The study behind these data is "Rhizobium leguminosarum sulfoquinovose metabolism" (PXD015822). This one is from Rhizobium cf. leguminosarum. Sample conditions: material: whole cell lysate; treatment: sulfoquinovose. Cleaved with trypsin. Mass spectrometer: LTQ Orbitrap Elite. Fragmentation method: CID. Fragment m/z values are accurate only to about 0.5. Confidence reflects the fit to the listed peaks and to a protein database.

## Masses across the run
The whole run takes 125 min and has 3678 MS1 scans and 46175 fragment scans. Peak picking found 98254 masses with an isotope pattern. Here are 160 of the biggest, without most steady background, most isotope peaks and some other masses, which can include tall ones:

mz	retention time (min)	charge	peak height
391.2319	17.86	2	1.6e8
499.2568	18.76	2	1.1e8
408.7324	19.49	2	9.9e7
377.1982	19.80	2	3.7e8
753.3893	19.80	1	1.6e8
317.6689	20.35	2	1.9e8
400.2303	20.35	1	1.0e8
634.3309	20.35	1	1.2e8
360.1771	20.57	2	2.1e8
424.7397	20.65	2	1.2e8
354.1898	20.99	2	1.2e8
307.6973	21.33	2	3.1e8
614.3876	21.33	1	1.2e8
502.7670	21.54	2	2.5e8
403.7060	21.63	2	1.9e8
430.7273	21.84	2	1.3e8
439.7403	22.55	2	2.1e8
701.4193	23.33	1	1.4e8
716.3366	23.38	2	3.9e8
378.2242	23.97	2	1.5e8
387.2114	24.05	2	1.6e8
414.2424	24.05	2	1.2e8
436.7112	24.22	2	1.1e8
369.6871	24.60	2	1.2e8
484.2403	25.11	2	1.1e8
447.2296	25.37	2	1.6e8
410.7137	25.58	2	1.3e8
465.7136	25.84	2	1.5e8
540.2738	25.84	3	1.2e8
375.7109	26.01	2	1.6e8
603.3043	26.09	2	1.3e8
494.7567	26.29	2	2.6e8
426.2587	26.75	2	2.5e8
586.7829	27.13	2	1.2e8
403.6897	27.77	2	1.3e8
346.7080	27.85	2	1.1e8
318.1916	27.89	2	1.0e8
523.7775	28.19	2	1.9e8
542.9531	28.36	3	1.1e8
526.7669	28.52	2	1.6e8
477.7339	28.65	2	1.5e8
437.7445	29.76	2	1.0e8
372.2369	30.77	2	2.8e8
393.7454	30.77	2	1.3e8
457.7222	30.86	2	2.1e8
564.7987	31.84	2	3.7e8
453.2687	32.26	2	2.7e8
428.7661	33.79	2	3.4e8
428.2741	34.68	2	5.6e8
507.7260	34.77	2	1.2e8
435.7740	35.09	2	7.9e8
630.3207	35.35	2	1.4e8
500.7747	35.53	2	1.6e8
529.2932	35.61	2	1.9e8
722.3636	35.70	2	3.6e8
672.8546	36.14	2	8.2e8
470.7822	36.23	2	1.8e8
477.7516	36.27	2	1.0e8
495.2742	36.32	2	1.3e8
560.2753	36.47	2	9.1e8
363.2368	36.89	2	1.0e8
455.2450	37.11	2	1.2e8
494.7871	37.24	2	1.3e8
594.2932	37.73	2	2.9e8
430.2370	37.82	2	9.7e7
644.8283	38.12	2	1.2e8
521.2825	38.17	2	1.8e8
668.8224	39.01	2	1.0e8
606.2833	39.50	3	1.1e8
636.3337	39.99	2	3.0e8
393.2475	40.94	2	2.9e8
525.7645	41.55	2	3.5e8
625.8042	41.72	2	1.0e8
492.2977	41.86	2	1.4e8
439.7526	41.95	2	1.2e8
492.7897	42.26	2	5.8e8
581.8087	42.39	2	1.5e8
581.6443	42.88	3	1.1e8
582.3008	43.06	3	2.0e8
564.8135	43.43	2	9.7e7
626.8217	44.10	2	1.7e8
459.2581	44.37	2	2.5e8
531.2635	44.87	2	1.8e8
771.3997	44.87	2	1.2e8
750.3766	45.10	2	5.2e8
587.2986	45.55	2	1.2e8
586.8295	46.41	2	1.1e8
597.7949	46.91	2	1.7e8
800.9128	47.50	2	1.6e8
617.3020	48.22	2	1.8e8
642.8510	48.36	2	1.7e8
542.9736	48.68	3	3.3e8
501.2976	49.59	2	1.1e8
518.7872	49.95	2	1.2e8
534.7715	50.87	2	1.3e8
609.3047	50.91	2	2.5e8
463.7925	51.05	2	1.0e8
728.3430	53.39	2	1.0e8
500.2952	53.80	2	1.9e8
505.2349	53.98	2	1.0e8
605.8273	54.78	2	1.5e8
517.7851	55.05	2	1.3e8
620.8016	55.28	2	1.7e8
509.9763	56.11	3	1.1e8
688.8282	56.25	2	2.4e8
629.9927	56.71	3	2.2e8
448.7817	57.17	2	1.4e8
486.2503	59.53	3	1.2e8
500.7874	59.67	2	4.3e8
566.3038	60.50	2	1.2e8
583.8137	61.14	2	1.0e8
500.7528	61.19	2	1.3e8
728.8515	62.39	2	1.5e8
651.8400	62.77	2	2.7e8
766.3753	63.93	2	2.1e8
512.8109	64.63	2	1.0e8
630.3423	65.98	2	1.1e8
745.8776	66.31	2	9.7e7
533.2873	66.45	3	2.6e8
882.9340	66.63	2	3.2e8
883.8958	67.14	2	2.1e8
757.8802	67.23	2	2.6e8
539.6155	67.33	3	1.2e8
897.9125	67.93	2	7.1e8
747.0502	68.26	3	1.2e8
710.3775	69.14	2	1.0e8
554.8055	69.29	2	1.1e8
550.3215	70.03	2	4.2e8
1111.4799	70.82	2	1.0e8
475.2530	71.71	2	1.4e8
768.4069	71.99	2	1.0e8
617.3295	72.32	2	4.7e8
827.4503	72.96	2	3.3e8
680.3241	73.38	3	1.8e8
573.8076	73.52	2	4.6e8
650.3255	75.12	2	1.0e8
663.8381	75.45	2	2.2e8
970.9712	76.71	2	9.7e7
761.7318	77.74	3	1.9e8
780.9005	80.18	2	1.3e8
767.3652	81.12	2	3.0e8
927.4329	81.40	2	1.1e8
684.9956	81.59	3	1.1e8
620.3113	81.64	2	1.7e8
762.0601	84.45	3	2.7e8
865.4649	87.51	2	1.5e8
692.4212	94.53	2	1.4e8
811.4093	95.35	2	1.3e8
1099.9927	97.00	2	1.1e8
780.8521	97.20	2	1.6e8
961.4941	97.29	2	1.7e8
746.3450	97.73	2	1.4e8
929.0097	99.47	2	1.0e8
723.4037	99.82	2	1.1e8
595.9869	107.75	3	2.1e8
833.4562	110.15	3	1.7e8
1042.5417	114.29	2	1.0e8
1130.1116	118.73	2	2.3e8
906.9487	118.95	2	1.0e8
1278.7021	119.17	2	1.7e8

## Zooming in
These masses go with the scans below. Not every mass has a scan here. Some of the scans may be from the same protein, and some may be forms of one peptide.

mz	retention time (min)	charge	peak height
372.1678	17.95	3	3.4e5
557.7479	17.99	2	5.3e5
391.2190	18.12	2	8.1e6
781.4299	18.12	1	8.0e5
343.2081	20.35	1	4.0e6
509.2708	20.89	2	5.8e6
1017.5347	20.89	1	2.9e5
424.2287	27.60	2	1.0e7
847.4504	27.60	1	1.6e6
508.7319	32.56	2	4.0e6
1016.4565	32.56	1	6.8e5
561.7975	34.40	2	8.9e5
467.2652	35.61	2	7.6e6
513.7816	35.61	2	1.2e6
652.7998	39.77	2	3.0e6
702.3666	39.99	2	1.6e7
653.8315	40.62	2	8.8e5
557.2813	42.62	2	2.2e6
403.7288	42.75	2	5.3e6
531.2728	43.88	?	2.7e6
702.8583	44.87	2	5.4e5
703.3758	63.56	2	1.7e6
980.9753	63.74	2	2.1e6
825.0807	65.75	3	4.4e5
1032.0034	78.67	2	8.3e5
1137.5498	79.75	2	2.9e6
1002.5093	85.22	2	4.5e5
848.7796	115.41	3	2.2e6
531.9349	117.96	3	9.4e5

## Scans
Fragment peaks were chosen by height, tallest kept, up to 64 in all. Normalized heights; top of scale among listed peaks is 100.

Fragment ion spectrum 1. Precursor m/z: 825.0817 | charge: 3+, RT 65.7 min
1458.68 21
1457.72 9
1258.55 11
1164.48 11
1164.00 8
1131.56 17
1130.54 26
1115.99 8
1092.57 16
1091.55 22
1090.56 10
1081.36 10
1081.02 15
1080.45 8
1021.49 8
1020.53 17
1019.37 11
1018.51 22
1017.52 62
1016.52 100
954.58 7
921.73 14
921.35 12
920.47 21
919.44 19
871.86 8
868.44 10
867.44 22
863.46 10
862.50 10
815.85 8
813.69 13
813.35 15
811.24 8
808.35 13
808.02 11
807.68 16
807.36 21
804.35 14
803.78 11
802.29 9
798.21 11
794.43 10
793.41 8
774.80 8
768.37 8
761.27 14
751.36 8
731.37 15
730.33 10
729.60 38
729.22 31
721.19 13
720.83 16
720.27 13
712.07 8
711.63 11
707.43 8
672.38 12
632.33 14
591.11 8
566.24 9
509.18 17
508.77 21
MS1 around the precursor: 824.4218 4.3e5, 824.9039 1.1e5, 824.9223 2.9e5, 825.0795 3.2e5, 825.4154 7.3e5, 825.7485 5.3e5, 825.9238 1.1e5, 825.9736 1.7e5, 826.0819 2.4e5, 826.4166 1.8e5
Fragment ions: 508.77 is y9++, 632.33 is y5+, 672.38 is b15++, 720.27 is b16-H2O++, 729.60 is b16++, 731.37 is y6+, 768.37 is b9+, 804.35 is y15++, 862.50 is y7+, 867.44 is b10+, 868.44 is b10+ isotope, 871.86 is b19++, 919.44 is y8+, 921.73 is b20++, 954.58 is b11+, 1016.52 is y9+, 1017.52 is y9+ isotope, 1081.02 is y22++, 1130.54 is y10+, 1131.56 is y10+ isotope, 1164.48 is b24++, 1258.55 is y12+, 1457.72 is b16+
ID: AKNPGGATAVSTC[+57.0215]GANPGMVSWLVK
ID confidence: 99%
Protein: Homospermidine synthase (HLI17_04255, A0A7Y2W3U4, Rhizobium laguerreae)

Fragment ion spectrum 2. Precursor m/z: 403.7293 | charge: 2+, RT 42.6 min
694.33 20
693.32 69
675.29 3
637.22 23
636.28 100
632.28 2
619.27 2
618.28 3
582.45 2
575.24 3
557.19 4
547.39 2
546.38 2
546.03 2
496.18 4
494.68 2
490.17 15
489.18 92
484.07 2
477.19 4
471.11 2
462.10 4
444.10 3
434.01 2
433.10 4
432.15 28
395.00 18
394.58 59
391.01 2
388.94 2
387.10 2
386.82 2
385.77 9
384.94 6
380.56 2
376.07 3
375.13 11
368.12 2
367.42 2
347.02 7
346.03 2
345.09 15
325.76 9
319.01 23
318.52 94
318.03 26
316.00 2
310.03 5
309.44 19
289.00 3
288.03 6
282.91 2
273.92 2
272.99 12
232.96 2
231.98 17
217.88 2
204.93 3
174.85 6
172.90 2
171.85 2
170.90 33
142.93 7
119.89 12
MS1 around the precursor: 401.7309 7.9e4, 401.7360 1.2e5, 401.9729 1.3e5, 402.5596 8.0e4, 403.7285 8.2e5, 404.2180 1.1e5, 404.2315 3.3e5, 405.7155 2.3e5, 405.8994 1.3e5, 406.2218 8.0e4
Fragment ions: 119.89 is immonium F, 142.93 is a2+, 170.90 is b2+, 231.98 is y2+, 318.03 is b3+, 318.52 is y6++, 345.09 is y3+, 375.13 is b4+, 376.07 is b4+ isotope, 394.58 is p-H2O++, 432.15 is y4+, 433.10 is y4+ isotope, 444.10 is b5-H2O+, 462.10 is b5+, 471.11 is y5-H2O+, 489.18 is y5+, 490.17 is y5+ isotope, 557.19 is b6-H2O+, 575.24 is b6+, 618.28 is y6-H2O+, 632.28 is b7+, 636.28 is y6+, 637.22 is y6+ isotope, 675.29 is y7-H2O+, 693.32 is y7+, 694.33 is y7+ isotope
ID: IGFGSIGR
ID confidence: 99%
Protein: Homospermidine synthase (HLI17_04255, A0A7Y2W3U4, Rhizobium laguerreae)

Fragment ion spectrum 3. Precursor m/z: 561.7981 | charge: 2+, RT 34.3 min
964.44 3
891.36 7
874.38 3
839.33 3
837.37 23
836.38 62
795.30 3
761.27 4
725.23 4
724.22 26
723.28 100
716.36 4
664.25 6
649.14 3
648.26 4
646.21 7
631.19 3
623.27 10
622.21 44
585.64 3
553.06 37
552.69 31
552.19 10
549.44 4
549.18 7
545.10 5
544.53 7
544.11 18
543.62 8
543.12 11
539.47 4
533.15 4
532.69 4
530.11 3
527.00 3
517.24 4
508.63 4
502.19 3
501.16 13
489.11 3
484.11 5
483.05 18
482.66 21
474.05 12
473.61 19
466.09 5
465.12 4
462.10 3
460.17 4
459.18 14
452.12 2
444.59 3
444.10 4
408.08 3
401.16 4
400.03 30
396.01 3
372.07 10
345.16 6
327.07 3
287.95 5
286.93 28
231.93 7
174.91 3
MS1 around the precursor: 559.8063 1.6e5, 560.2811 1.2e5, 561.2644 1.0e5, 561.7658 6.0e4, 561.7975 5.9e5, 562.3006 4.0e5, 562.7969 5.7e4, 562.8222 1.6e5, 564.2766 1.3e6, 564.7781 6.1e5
Fragment ions: 174.91 is y1+, 231.93 is y2+, 286.93 is b3+, 327.07 is y3-H2O+, 345.16 is y3+, 372.07 is a4+, 400.03 is b4+, 401.16 is b4+ isotope, 459.18 is y4+, 460.17 is y4+ isotope, 482.66 is y8++, 501.16 is b5+, 502.19 is b5+ isotope, 553.06 is p-H2O++, 622.21 is y5+, 623.27 is y5+ isotope, 646.21 is b6-H2O+, 664.25 is b6+, 723.28 is y6+, 724.22 is y6+ isotope, 761.27 is b7-NH3+, 836.38 is y7+, 837.37 is y7+ isotope, 874.38 is b8-NH3+, 891.36 is b8+, 964.44 is y8+
ID: TGQITYNLGR
ID confidence: 99%
Protein: Pilus assembly protein TadG (CUJ84_Chr004988, A0A2K9ZAM5, Rhizobium leguminosarum)

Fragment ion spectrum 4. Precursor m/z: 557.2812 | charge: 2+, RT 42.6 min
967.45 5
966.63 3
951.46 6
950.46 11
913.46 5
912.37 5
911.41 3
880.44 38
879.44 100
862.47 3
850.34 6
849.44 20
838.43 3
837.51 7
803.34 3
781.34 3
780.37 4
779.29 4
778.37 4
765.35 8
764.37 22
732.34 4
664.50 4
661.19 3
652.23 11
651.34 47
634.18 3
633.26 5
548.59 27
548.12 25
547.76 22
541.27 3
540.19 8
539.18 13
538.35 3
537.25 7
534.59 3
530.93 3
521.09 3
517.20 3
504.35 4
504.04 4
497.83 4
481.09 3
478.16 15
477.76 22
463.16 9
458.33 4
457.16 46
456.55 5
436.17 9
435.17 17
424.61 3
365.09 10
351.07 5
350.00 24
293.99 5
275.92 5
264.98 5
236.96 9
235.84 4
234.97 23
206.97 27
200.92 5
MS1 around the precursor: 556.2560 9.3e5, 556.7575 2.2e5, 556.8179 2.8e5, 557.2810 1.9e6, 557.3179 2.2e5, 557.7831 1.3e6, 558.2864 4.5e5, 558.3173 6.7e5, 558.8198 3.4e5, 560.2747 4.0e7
Fragment ions: 206.97 is a2+, 234.97 is b2+, 293.99 is y2+, 350.00 is b3+, 351.07 is b3+ isotope, 365.09 is y3+, 435.17 is a4+, 436.17 is y4+, 463.16 is b4+, 537.25 is y5+, 538.35 is y5+ isotope, 548.12 is p-H2O++, 633.26 is y6-H2O+, 651.34 is y6+, 652.23 is y6+ isotope, 661.19 is b6-NH3+, 732.34 is b7-NH3+, 764.37 is y7+, 765.35 is y7+ isotope, 803.34 is b8-NH3+, 862.47 is y8-NH3+, 879.44 is y8+, 880.44 is y8+ isotope, 950.46 is y9+, 951.46 is y9+ isotope, 967.45 is b9+
ID: YADINTAAFK
ID confidence: 99%
Protein: Pilus assembly protein TadG (CUJ84_Chr004988, A0A2K9ZAM5, Rhizobium leguminosarum)

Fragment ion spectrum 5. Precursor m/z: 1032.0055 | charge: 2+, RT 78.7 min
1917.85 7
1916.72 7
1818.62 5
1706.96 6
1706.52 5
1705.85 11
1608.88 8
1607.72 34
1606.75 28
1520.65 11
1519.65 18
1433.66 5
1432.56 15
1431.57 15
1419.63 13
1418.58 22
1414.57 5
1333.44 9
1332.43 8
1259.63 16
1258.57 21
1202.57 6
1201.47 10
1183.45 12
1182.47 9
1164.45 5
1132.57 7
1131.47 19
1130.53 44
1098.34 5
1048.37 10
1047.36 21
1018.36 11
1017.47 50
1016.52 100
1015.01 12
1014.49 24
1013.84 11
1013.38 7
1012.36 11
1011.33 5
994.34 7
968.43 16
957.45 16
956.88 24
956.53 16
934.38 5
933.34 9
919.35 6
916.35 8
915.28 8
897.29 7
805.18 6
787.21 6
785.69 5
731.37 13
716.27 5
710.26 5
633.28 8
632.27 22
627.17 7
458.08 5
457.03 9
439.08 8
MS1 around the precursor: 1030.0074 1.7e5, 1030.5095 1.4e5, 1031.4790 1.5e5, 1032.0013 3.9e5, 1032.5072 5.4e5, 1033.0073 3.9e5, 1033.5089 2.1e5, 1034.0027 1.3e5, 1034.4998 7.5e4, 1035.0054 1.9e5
Compared with scan 1, the neutral mass is about 410.23 Da lighter. Shared peaks include scan 1's y5+, y6+, y8+, y9+, y10+ and y12+. Shifted by that mass: scan 1's b10+ to 457.03 (b6+ here), b16+ to 1047.36 (b12+ here).
Fragment ions: 439.08 is b6-H2O+, 457.03 is b6+, 627.17 is b8-H2O+, 632.27 is y5+, 633.28 is y5+ isotope, 710.26 is y13++, 731.37 is y6+, 787.21 is b9-H2O+, 805.18 is b9+, 915.28 is b11-H2O+, 919.35 is y8+, 933.34 is b11+, 934.38 is b11+ isotope, 1016.52 is y9+, 1017.47 is y9+ isotope, 1047.36 is b12+, 1048.37 is b12+ isotope, 1130.53 is y10+, 1131.47 is y10+ isotope, 1183.45 is b14-H2O+, 1201.47 is b14+ or y11+, 1258.57 is y12+, 1259.63 is y12+ isotope, 1332.43 is b15+, 1414.57 is b16-NH3+, 1418.58 is y13+, 1419.63 is y13+ isotope, 1431.57 is b16+, 1432.56 is b16+ isotope, 1519.65 is y14+, 1520.65 is y14+ isotope, 1606.75 is y15+, 1607.72 is y15+ isotope, 1705.85 is y16+, 1916.72 is b20+, 1917.85 is b20+ isotope
ID: GGATAVSTC[+57.0215]GANPGMVSWLVK
ID confidence: 99%
Protein: Homospermidine synthase (HLI17_04255, A0A7Y2W3U4, Rhizobium laguerreae)

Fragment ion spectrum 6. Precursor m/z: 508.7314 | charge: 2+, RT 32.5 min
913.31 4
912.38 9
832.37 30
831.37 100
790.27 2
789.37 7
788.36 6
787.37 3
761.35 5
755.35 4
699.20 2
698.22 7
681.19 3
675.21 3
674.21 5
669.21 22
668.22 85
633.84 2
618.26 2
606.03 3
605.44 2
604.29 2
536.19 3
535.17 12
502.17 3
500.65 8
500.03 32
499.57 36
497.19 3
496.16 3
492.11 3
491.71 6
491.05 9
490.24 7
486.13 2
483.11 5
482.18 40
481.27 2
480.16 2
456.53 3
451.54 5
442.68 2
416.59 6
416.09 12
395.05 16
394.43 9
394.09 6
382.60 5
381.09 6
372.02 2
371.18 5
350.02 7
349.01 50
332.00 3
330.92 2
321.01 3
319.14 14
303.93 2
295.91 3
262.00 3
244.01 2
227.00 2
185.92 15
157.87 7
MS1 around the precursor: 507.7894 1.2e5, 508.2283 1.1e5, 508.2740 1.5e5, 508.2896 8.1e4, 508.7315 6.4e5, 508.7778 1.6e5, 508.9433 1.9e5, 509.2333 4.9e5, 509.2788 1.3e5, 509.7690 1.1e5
Fragment ions: 185.92 is b2+, 262.00 is y2+, 319.14 is y3+, 321.01 is a3+, 332.00 is b3-NH3+, 349.01 is b3+, 350.02 is b3+ isotope, 416.09 is y6++, 482.18 is y4+, 483.11 is y4+ isotope, 499.57 is p-H2O++, 535.17 is b4+, 536.19 is b4+ isotope, 668.22 is y5+, 669.21 is y5+ isotope, 681.19 is b5-NH3+, 698.22 is b5+, 699.20 is b5+ isotope, 755.35 is b6+, 831.37 is y6+, 832.37 is y6+ isotope
ID: NAYWYGSR
ID confidence: 99%
Protein: Homospermidine synthase (HLI17_04255, A0A7Y2W3U4, Rhizobium laguerreae)

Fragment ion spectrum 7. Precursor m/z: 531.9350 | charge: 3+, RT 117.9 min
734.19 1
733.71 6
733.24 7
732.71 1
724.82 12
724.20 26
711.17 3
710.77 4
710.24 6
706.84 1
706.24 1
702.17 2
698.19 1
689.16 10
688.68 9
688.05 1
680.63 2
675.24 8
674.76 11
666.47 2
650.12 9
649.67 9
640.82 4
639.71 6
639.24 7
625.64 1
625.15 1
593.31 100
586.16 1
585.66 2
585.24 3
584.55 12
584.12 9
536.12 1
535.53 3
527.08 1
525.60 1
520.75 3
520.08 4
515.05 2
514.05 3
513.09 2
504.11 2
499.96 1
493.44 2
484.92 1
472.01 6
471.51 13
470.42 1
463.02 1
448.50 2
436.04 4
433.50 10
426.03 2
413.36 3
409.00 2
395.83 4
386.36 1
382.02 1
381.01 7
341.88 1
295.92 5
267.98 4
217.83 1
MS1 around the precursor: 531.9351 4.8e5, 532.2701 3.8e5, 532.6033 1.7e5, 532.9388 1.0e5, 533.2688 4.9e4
Fragment ions: nothing assigned
ID: not identified

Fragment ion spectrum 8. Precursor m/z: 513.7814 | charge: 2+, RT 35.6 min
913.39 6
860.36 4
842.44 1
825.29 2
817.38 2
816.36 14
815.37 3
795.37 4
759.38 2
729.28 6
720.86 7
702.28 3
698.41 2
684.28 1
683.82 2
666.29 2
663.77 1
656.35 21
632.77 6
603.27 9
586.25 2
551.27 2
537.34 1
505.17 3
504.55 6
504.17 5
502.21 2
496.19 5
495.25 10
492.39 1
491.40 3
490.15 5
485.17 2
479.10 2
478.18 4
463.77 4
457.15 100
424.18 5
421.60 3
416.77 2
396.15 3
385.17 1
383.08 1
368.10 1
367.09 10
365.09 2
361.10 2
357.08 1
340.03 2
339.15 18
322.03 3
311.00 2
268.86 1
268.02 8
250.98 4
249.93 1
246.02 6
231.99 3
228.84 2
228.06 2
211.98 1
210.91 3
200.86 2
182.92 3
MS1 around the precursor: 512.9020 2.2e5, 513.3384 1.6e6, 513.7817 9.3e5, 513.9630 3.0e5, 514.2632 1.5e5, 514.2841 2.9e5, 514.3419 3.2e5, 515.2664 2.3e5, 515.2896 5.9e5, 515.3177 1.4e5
Fragment ions: 231.99 is y2+, 268.02 is b3+, 361.10 is y3+, 396.15 is a5+, 424.18 is b5+, 457.15 is y9++, 490.15 is y4+, 603.27 is y5+, 702.28 is y6+, 759.38 is y7+, 795.37 is b8+, 816.36 is y8+, 817.38 is y8+ isotope, 913.39 is y9+
ID: IPGGVLEEGR
ID confidence: 99%
Protein: GNAT family N-acetyltransferase (GR206_10645, A0A6N9ZDE1, Rhizobium laguerreae)

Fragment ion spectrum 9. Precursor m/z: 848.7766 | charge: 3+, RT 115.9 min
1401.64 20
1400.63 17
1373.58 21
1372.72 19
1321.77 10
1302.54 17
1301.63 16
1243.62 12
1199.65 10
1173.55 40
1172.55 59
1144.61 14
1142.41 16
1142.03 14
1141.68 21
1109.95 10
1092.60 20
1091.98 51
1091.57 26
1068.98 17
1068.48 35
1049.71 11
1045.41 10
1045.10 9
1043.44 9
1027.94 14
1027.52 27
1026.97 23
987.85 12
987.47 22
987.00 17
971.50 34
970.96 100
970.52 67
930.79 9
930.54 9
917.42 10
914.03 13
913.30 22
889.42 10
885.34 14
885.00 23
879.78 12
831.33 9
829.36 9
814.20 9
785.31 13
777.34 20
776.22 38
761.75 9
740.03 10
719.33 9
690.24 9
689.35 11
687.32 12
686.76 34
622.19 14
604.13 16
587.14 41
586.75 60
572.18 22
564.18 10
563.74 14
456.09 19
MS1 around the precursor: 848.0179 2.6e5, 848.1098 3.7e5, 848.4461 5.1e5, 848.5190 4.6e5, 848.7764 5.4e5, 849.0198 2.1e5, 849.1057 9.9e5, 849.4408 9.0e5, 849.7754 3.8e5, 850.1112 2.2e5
Fragment ions: 456.09 is b4+, 572.18 is y4+, 586.75 is y9++, 622.19 is b11++, 686.76 is b12++, 719.33 is y5+, 776.22 is y6+, 777.34 is y6+ isotope, 829.36 is b7+, 885.00 is b15++, 889.42 is y7+, 913.30 is b16++, 987.00 is b17++, 1027.52 is b9-H2O+, 1045.10 is y17++, 1068.48 is b18++, 1142.41 is b19++, 1144.61 is b10+, 1172.55 is y9+, 1173.55 is y9+ isotope, 1199.65 is b20++ or y20-H2O++, 1243.62 is b11+, 1301.63 is y10+, 1302.54 is y10+ isotope, 1372.72 is b12+, 1400.63 is y11+
ID: KLDVPYIDTVVEPWLGFYFDK
ID confidence: 99%
Protein: Homospermidine synthase (HLI17_04255, A0A7Y2W3U4, Rhizobium laguerreae)

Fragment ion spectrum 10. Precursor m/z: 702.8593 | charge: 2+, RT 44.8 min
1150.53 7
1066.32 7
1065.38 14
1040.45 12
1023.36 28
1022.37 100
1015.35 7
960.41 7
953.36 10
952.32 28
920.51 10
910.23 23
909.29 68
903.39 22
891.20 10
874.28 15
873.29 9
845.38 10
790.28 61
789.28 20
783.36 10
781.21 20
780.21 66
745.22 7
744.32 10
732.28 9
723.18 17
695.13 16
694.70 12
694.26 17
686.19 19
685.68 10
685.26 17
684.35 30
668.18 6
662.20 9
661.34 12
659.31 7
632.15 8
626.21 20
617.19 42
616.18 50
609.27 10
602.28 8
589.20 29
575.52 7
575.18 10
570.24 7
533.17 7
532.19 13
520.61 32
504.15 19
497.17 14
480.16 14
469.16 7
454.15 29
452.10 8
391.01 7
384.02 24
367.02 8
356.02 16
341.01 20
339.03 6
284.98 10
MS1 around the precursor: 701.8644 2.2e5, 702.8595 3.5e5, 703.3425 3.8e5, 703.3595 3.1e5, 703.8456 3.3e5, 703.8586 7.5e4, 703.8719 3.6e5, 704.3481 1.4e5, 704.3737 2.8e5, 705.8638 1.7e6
Fragment ions: 532.19 is b5+, 575.52 is y10++, 616.18 is y6+, 632.15 is y11++, 661.34 is b6+, 744.32 is y7+, 789.28 is b7+, 873.29 is y8+
ID: AAIYLEQPGAN[+0.9840]TR
ID confidence: 40%
Protein: Homospermidine synthase (HLI17_04255, A0A7Y2W3U4, Rhizobium laguerreae), if the peptide is right

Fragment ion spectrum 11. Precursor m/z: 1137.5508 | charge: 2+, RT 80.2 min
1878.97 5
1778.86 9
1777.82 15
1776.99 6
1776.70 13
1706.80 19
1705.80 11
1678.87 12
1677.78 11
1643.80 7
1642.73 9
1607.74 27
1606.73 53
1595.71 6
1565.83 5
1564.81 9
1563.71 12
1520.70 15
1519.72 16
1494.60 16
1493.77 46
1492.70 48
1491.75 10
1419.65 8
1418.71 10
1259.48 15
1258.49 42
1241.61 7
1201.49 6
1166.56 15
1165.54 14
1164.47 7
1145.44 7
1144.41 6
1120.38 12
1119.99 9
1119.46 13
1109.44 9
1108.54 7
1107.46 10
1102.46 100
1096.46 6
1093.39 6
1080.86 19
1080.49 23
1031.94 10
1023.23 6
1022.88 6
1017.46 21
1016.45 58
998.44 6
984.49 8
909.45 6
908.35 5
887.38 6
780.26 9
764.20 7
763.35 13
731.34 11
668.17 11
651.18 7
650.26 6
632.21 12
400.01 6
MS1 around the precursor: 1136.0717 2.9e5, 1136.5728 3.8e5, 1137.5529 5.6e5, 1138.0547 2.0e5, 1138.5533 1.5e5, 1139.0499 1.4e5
Compared with scan 1, this peptide measures about 199.14 Da lighter. The peaks in common include scan 1's y5+ and y6+. Shifted by that mass: that scan's b10+ to 668.17 (b8+ here).
Fragment ions: 632.21 is y5+, 650.26 is b8-H2O+, 651.18 is b8-NH3+, 668.17 is b8+, 731.34 is y6+, 1016.45 is y9+ or b11+, 1022.88 is y21-H2O++, 1031.94 is y21++, 1080.49 is y22++, 1144.41 is b13+, 1201.49 is y11+, 1258.49 is y12+ or b14+, 1418.71 is y13+, 1419.65 is y13+ isotope, 1519.72 is y14+, 1520.70 is y14+ isotope, 1606.73 is y15+, 1607.74 is y15+ isotope, 1642.73 is b18+, 1643.80 is b18+ isotope, 1705.80 is y16+, 1776.70 is y17+
ID: NPGGATAVSTC[+57.0215]GANPGMVSWLVK
ID confidence: 99%
Protein: Homospermidine synthase (HLI17_04255, A0A7Y2W3U4, Rhizobium laguerreae)

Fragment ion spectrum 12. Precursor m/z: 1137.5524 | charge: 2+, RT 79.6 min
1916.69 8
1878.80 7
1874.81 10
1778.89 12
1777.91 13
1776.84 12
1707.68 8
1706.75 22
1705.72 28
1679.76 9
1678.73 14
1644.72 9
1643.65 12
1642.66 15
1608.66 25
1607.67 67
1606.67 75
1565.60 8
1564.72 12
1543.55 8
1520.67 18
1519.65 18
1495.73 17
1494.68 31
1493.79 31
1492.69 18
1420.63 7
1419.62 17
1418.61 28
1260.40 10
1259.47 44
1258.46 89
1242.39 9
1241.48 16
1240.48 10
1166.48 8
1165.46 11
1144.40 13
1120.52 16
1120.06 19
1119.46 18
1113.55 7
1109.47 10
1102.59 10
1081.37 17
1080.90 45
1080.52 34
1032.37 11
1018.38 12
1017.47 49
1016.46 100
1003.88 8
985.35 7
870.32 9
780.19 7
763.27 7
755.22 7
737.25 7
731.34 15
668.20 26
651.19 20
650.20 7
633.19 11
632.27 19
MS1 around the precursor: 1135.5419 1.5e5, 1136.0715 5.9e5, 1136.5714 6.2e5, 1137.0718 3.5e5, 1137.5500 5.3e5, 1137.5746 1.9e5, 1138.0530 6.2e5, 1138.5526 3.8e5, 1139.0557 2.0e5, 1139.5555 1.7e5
The same precursor as scan 11. Shared peaks include that scan's y6+, y13+, y14+, y15+, y16+, y17+, y21++ and y22++.
Fragment ions: 632.27 is y5+, 650.20 is b8-H2O+, 651.19 is b8-NH3+, 668.20 is b8+, 731.34 is y6+, 737.25 is b9-H2O+, 755.22 is b9+, 1003.88 is y20++, 1016.46 is y9+, 1017.47 is y9+ isotope, 1032.37 is y21++, 1080.90 is y22++, 1113.55 is y10-NH3+, 1144.40 is b13+, 1240.48 is b14-H2O+, 1241.48 is b14-NH3+, 1242.39 is b14-NH3+ isotope, 1258.46 is b14+ or y12+, 1418.61 is y13+, 1419.62 is y13+ isotope, 1519.65 is y14+, 1520.67 is y14+ isotope, 1543.55 is b17+, 1606.67 is y15+, 1607.67 is y15+ isotope, 1642.66 is b18+, 1643.65 is b18+ isotope, 1705.72 is y16+, 1706.75 is y16+ isotope, 1776.84 is y17+, 1777.91 is y17+ isotope
ID: NPGGATAVSTC[+57.0215]GANPGMVSWLVK
ID confidence: 99%
Protein: Homospermidine synthase (HLI17_04255, A0A7Y2W3U4, Rhizobium laguerreae)

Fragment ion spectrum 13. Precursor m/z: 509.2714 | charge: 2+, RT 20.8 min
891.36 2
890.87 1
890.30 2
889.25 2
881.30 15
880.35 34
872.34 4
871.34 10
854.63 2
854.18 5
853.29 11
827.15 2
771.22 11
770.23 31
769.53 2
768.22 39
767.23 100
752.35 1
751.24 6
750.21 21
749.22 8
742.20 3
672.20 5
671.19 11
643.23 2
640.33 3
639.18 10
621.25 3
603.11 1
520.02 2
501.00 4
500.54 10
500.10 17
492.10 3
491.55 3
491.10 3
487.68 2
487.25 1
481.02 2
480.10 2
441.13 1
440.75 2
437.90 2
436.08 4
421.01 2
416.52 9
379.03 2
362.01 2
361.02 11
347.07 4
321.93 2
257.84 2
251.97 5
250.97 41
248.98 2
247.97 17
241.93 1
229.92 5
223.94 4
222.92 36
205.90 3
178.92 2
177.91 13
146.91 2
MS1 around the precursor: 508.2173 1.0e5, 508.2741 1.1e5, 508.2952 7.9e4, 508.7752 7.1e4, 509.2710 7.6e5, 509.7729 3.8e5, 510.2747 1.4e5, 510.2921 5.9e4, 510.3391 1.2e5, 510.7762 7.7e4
Fragment ions: 222.92 is a2+, 229.92 is y2-H2O+, 247.97 is y2+, 250.97 is b2+, 347.07 is y3+, 361.02 is b3-H2O+, 379.03 is b3+, 480.10 is a4+, 491.10 is b4-NH3+, 492.10 is y4-H2O+, 500.10 is p-H2O++, 621.25 is y5-H2O+, 639.18 is y5+, 640.33 is y5+ isotope, 671.19 is b5+, 672.20 is b5+ isotope, 742.20 is a6+, 749.22 is y6-H2O+, 750.21 is y6-NH3+, 751.24 is y6-NH3+ isotope, 767.23 is y6+, 768.22 is y6+ isotope, 770.23 is b6+, 771.22 is b6+ isotope, 853.29 is b7-H2O+, 871.34 is b7+, 872.34 is b7+ isotope, 880.35 is y7+, 881.30 is y7+ isotope
ID: HIQEYVTK
ID confidence: 99%
Protein: Homospermidine synthase (HLI17_04255, A0A7Y2W3U4, Rhizobium laguerreae)

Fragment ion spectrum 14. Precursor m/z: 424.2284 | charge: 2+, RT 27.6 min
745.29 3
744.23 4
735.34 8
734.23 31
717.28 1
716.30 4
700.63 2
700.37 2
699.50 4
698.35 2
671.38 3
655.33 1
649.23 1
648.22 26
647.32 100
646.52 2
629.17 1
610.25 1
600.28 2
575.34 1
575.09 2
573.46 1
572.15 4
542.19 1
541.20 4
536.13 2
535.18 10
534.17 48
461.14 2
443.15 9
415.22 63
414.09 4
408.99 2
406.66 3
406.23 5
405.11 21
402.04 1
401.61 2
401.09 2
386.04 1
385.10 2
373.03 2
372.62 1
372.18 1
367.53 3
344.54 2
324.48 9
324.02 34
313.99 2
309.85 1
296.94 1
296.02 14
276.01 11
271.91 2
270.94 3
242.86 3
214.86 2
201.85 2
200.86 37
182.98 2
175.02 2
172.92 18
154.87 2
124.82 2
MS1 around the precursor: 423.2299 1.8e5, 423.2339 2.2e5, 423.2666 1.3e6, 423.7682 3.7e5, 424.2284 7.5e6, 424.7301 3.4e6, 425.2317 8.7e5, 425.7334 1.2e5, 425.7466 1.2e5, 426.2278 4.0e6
Fragment ions: 172.92 is a2+, 200.86 is b2+, 276.01 is y2+, 296.02 is b3-H2O+, 324.02 is y5++, 405.11 is y3+, 406.23 is y3+ isotope, 415.22 is p-H2O++, 443.15 is b4+, 534.17 is y4+, 535.18 is y4+ isotope, 572.15 is b5+, 647.32 is y5+, 648.22 is y5+ isotope, 716.30 is y6-H2O+, 734.23 is y6+, 735.34 is y6+ isotope
ID: LSLEETR
ID confidence: 99%
Protein: Homospermidine synthase (HLI17_04255, A0A7Y2W3U4, Rhizobium laguerreae)

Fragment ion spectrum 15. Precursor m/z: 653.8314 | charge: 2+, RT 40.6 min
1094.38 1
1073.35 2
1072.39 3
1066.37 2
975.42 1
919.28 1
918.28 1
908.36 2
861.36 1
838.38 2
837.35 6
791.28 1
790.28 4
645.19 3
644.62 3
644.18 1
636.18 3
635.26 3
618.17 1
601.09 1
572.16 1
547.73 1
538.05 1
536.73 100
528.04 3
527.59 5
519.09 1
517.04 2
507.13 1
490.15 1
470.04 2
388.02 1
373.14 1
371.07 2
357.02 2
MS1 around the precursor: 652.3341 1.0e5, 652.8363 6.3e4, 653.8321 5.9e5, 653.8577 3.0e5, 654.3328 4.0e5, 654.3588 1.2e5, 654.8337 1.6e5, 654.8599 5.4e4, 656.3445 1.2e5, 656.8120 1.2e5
Fragment ions: 517.04 is b6+, 527.59 is y11-H2O++, 536.73 is y11++, 644.62 is p-H2O++, 790.28 is y7+, 791.28 is y7+ isotope, 1072.39 is y11+, 1073.35 is y11+ isotope
ID: YAPGGAGTINMVR
ID confidence: 99%
Protein: Pilus assembly protein TadG (CUJ84_Chr004988, A0A2K9ZAM5, Rhizobium leguminosarum)

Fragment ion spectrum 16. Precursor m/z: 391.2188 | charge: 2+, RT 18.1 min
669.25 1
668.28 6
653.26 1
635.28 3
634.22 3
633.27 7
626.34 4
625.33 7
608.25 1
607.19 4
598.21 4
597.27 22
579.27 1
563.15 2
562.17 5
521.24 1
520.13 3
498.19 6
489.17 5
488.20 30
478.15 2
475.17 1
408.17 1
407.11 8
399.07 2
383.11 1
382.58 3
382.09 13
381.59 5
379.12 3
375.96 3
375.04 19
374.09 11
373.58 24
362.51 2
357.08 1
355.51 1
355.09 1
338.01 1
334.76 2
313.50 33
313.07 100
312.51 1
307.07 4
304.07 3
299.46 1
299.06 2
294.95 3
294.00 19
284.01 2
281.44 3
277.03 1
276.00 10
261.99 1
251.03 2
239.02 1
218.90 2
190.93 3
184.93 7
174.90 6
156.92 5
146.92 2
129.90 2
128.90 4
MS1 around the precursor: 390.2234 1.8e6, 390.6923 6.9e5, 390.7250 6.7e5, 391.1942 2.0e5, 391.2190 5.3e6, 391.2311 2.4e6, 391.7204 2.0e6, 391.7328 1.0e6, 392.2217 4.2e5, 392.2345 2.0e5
Fragment ions: 128.90 is a2+, 174.90 is y1+, 276.00 is b3-H2O+, 294.00 is b3+, 304.07 is y2+, 313.07 is y5++, 375.04 is y3+, 375.96 is y3+ isotope, 379.12 is a4+, 382.09 is p-H2O++, 407.11 is b4+, 408.17 is b4+ isotope, 478.15 is b5+, 488.20 is y4+, 489.17 is y4+ isotope
ID: GVHIAER
ID confidence: 99%
Protein: Homospermidine synthase (HLI17_04255, A0A7Y2W3U4, Rhizobium laguerreae)

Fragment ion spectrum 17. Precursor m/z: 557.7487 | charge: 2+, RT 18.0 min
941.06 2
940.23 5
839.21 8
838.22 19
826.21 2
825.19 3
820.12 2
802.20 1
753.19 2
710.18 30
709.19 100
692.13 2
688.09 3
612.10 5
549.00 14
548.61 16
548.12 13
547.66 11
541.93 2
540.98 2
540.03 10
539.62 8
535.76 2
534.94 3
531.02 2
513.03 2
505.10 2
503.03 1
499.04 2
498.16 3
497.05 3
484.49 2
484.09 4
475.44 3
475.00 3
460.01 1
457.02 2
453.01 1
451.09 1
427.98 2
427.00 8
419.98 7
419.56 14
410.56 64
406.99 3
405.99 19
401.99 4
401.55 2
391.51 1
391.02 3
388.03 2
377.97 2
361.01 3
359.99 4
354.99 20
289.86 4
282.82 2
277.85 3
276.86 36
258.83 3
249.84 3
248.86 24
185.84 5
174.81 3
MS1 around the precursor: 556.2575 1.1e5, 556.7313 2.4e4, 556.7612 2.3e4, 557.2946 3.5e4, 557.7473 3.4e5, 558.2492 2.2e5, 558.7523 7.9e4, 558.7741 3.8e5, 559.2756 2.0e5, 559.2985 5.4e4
Fragment ions: 248.86 is a2+, 276.86 is b2+, 289.86 is y2+, 354.99 is y6++, 388.03 is b3-H2O+, 405.99 is b3+, 406.99 is b3+ isotope, 410.56 is y7-H2O++, 419.56 is y7++, 427.00 is y3+, 427.98 is y3+ isotope, 484.09 is y8++, 503.03 is b4+, 548.61 is p-H2O++, 612.10 is y5+, 688.09 is b6+, 709.19 is y6+, 710.18 is y6+ isotope, 825.19 is b7+, 838.22 is y7+, 839.21 is y7+ isotope, 940.23 is b8+, 941.06 is b8+ isotope
ID: FEEPGQHDR
ID confidence: 99%
Protein: Homospermidine synthase (HLI17_04255, A0A7Y2W3U4, Rhizobium laguerreae)

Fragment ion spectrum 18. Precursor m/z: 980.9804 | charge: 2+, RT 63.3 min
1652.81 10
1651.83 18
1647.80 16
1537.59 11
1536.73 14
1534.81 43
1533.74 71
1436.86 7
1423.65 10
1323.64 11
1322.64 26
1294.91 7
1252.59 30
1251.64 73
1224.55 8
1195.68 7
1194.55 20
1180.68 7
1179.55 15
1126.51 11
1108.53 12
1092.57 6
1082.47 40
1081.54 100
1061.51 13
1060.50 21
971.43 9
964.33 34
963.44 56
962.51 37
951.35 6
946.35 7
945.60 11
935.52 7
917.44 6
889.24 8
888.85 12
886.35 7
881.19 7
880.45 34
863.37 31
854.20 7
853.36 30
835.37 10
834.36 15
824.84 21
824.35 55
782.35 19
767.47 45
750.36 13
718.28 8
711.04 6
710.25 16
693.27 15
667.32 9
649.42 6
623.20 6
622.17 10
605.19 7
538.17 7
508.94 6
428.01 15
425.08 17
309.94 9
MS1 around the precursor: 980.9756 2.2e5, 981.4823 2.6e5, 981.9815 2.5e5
Fragment ions: 425.08 is y3+, 538.17 is y4+, 622.17 is b6-NH3+, 649.42 is y5-H2O+, 667.32 is y5+, 693.27 is b7-NH3+, 710.25 is b7+, 750.36 is b8-NH3+, 767.47 is y14++ or b8+, 782.35 is y6+, 824.35 is y15++, 853.36 is y7+, 854.20 is y7+ isotope, 863.37 is b9-NH3+, 880.45 is b9+, 888.85 is y16++, 945.60 is y17++, 962.51 is b10-NH3+, 1081.54 is y9+, 1082.47 is y9+ isotope, 1108.53 is b11+, 1179.55 is b12+, 1180.68 is b12+ isotope, 1194.55 is y10+, 1195.68 is y10+ isotope, 1251.64 is y11+, 1252.59 is y11+ isotope, 1322.64 is y12+, 1323.64 is y12+ isotope, 1423.65 is b14+, 1436.86 is y13+, 1533.74 is y14+, 1534.81 is y14+ isotope, 1536.73 is b15+, 1537.59 is b15+ isotope, 1647.80 is y15+, 1651.83 is b16+, 1652.81 is b16+ isotope
ID: ALENPNAGIVEADEIDYK
ID confidence: 99%
Protein: Homospermidine synthase (HLI17_04255, A0A7Y2W3U4, Rhizobium laguerreae)

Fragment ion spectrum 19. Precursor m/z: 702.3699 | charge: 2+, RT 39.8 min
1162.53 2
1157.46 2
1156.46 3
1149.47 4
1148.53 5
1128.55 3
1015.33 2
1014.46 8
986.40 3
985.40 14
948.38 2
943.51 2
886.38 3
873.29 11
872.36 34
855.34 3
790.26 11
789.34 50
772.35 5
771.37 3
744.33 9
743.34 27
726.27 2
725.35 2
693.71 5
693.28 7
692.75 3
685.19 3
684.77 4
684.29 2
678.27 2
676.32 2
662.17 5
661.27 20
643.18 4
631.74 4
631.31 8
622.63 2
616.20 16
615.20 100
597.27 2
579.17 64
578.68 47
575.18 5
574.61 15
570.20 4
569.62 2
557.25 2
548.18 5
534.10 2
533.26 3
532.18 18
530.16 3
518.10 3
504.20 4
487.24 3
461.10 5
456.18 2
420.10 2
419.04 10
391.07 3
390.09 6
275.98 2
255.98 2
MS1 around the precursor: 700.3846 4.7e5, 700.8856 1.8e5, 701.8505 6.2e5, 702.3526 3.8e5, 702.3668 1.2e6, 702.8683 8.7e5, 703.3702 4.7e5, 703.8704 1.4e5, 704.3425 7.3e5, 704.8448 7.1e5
Fragment ions: 255.98 is b3+, 275.98 is y2+, 390.09 is y3+, 419.04 is b4+, 420.10 is b4+ isotope, 461.10 is y4+, 504.20 is a5+, 518.10 is y5+, 532.18 is b5+, 533.26 is b5+ isotope, 574.61 is y10++, 597.27 is y6-H2O+, 615.20 is y6+, 616.20 is y6+ isotope, 631.31 is y11++, 643.18 is b6-H2O+, 661.27 is b6+, 662.17 is b6+ isotope, 693.28 is p-H2O++, 725.35 is y7-H2O+, 726.27 is y7-NH3+, 743.34 is y7+, 744.33 is y7+ isotope, 771.37 is b7-H2O+, 772.35 is b7-NH3+, 789.34 is b7+, 790.26 is b7+ isotope, 855.34 is y8-NH3+, 872.36 is y8+, 873.29 is y8+ isotope, 886.38 is b8+, 943.51 is b9+, 985.40 is y9+, 1014.46 is b10+, 1015.33 is b10+ isotope, 1128.55 is b11+, 1148.53 is y10+, 1149.47 is y10+ isotope
ID: AAIYLEQPGANTR
ID confidence: 99%
Protein: Homospermidine synthase (HLI17_04255, A0A7Y2W3U4, Rhizobium laguerreae)

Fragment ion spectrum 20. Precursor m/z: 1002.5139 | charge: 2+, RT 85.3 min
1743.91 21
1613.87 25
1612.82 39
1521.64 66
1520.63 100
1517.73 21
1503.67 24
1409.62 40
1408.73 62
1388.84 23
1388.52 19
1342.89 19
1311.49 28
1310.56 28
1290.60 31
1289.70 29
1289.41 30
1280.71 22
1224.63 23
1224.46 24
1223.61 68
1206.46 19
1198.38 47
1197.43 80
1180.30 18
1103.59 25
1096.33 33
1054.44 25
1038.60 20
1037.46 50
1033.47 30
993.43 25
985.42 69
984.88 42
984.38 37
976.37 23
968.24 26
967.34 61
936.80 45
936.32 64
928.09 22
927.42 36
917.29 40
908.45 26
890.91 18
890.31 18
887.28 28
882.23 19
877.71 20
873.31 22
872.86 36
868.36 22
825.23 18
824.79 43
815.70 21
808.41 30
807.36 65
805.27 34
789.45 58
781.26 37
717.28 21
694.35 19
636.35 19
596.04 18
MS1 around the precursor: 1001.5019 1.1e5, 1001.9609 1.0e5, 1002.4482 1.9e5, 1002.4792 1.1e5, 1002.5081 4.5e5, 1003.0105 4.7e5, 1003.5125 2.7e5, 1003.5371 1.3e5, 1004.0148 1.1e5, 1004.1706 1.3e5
Fragment ions: 596.04 is y5+, 694.35 is b6+, 781.26 is y7+, 789.45 is b7-H2O+, 807.36 is b7+ or b15++, 824.79 is y15++, 908.45 is b8+, 967.34 is y9+, 968.24 is y9+ isotope, 993.43 is p-H2O++, 1037.46 is b9+, 1038.60 is b9+ isotope, 1096.33 is y10+, 1197.43 is y11+, 1198.38 is y11+ isotope, 1223.61 is b11+, 1224.46 is b11+ isotope, 1280.71 is b12+, 1310.56 is y12+, 1311.49 is y12+ isotope, 1408.73 is b13+, 1409.62 is b13+ isotope, 1503.67 is y14-NH3+, 1520.63 is y14+, 1521.64 is y14+ isotope, 1612.82 is b15+, 1613.87 is b15+ isotope, 1743.91 is y16-H2O+
ID: ELLKPLLTEGEGQGFC[+57.0215]VN
ID confidence: 90%
Protein: Homospermidine synthase (HLI17_04255, A0A7Y2W3U4, Rhizobium laguerreae)

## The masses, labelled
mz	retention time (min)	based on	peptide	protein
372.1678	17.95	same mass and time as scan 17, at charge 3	FEEPGQHDR	Homospermidine synthase (A0A7Y2W3U4)
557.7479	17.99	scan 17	FEEPGQHDR	Homospermidine synthase (A0A7Y2W3U4)
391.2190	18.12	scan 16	GVHIAER	Homospermidine synthase (A0A7Y2W3U4)
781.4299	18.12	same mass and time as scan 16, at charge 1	GVHIAER	Homospermidine synthase (A0A7Y2W3U4)
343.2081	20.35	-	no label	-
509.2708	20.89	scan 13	HIQEYVTK	Homospermidine synthase (A0A7Y2W3U4)
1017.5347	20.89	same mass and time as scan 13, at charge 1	HIQEYVTK	Homospermidine synthase (A0A7Y2W3U4)
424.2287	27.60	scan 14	LSLEETR	Homospermidine synthase (A0A7Y2W3U4)
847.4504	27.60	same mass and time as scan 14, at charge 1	LSLEETR	Homospermidine synthase (A0A7Y2W3U4)
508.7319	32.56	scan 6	NAYWYGSR	Homospermidine synthase (A0A7Y2W3U4)
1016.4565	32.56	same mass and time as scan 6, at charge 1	NAYWYGSR	Homospermidine synthase (A0A7Y2W3U4)
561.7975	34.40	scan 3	TGQITYNLGR	Pilus assembly protein TadG (A0A2K9ZAM5)
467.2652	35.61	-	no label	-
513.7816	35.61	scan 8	IPGGVLEEGR	GNAT family N-acetyltransferase (A0A6N9ZDE1)
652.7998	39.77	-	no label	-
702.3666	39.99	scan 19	AAIYLEQPGANTR	Homospermidine synthase (A0A7Y2W3U4)
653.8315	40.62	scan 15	YAPGGAGTINMVR	Pilus assembly protein TadG (A0A2K9ZAM5)
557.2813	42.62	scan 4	YADINTAAFK	Pilus assembly protein TadG (A0A2K9ZAM5)
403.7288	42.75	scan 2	IGFGSIGR	Homospermidine synthase (A0A7Y2W3U4)
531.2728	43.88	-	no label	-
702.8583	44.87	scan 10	AAIYLEQPGAN[+0.9840]TR (only a guess)	Homospermidine synthase (A0A7Y2W3U4), if the peptide is right
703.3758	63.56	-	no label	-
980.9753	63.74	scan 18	ALENPNAGIVEADEIDYK	Homospermidine synthase (A0A7Y2W3U4)
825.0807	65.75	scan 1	AKNPGGATAVSTC[+57.0215]GANPGMVSWLVK	Homospermidine synthase (A0A7Y2W3U4)
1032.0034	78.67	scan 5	GGATAVSTC[+57.0215]GANPGMVSWLVK	Homospermidine synthase (A0A7Y2W3U4)
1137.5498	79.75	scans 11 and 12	NPGGATAVSTC[+57.0215]GANPGMVSWLVK	Homospermidine synthase (A0A7Y2W3U4)
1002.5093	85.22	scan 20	ELLKPLLTEGEGQGFC[+57.0215]VN	Homospermidine synthase (A0A7Y2W3U4)
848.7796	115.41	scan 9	KLDVPYIDTVVEPWLGFYFDK	Homospermidine synthase (A0A7Y2W3U4)
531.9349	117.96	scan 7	no label	-

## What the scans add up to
- Scans 1, 2, 5, 6, 9, 11, 12, 13, 14, 16, 17, 18, 19 and 20: 13 peptides of Homospermidine synthase (HLI17_04255, A0A7Y2W3U4, Rhizobium laguerreae). These scans cover residues 19-26, 65-72, 77-94, 110-130, 151-175, 189-197, 211-217, 272-284, 380-394 and 418-435 of its 483 residues. Scan 10 may belong here too.
- Scans 3, 4 and 15: 3 peptides of Pilus assembly protein TadG (CUJ84_Chr004988, A0A2K9ZAM5, Rhizobium leguminosarum). These scans cover residues 77-86 and 145-167 of its 211 residues.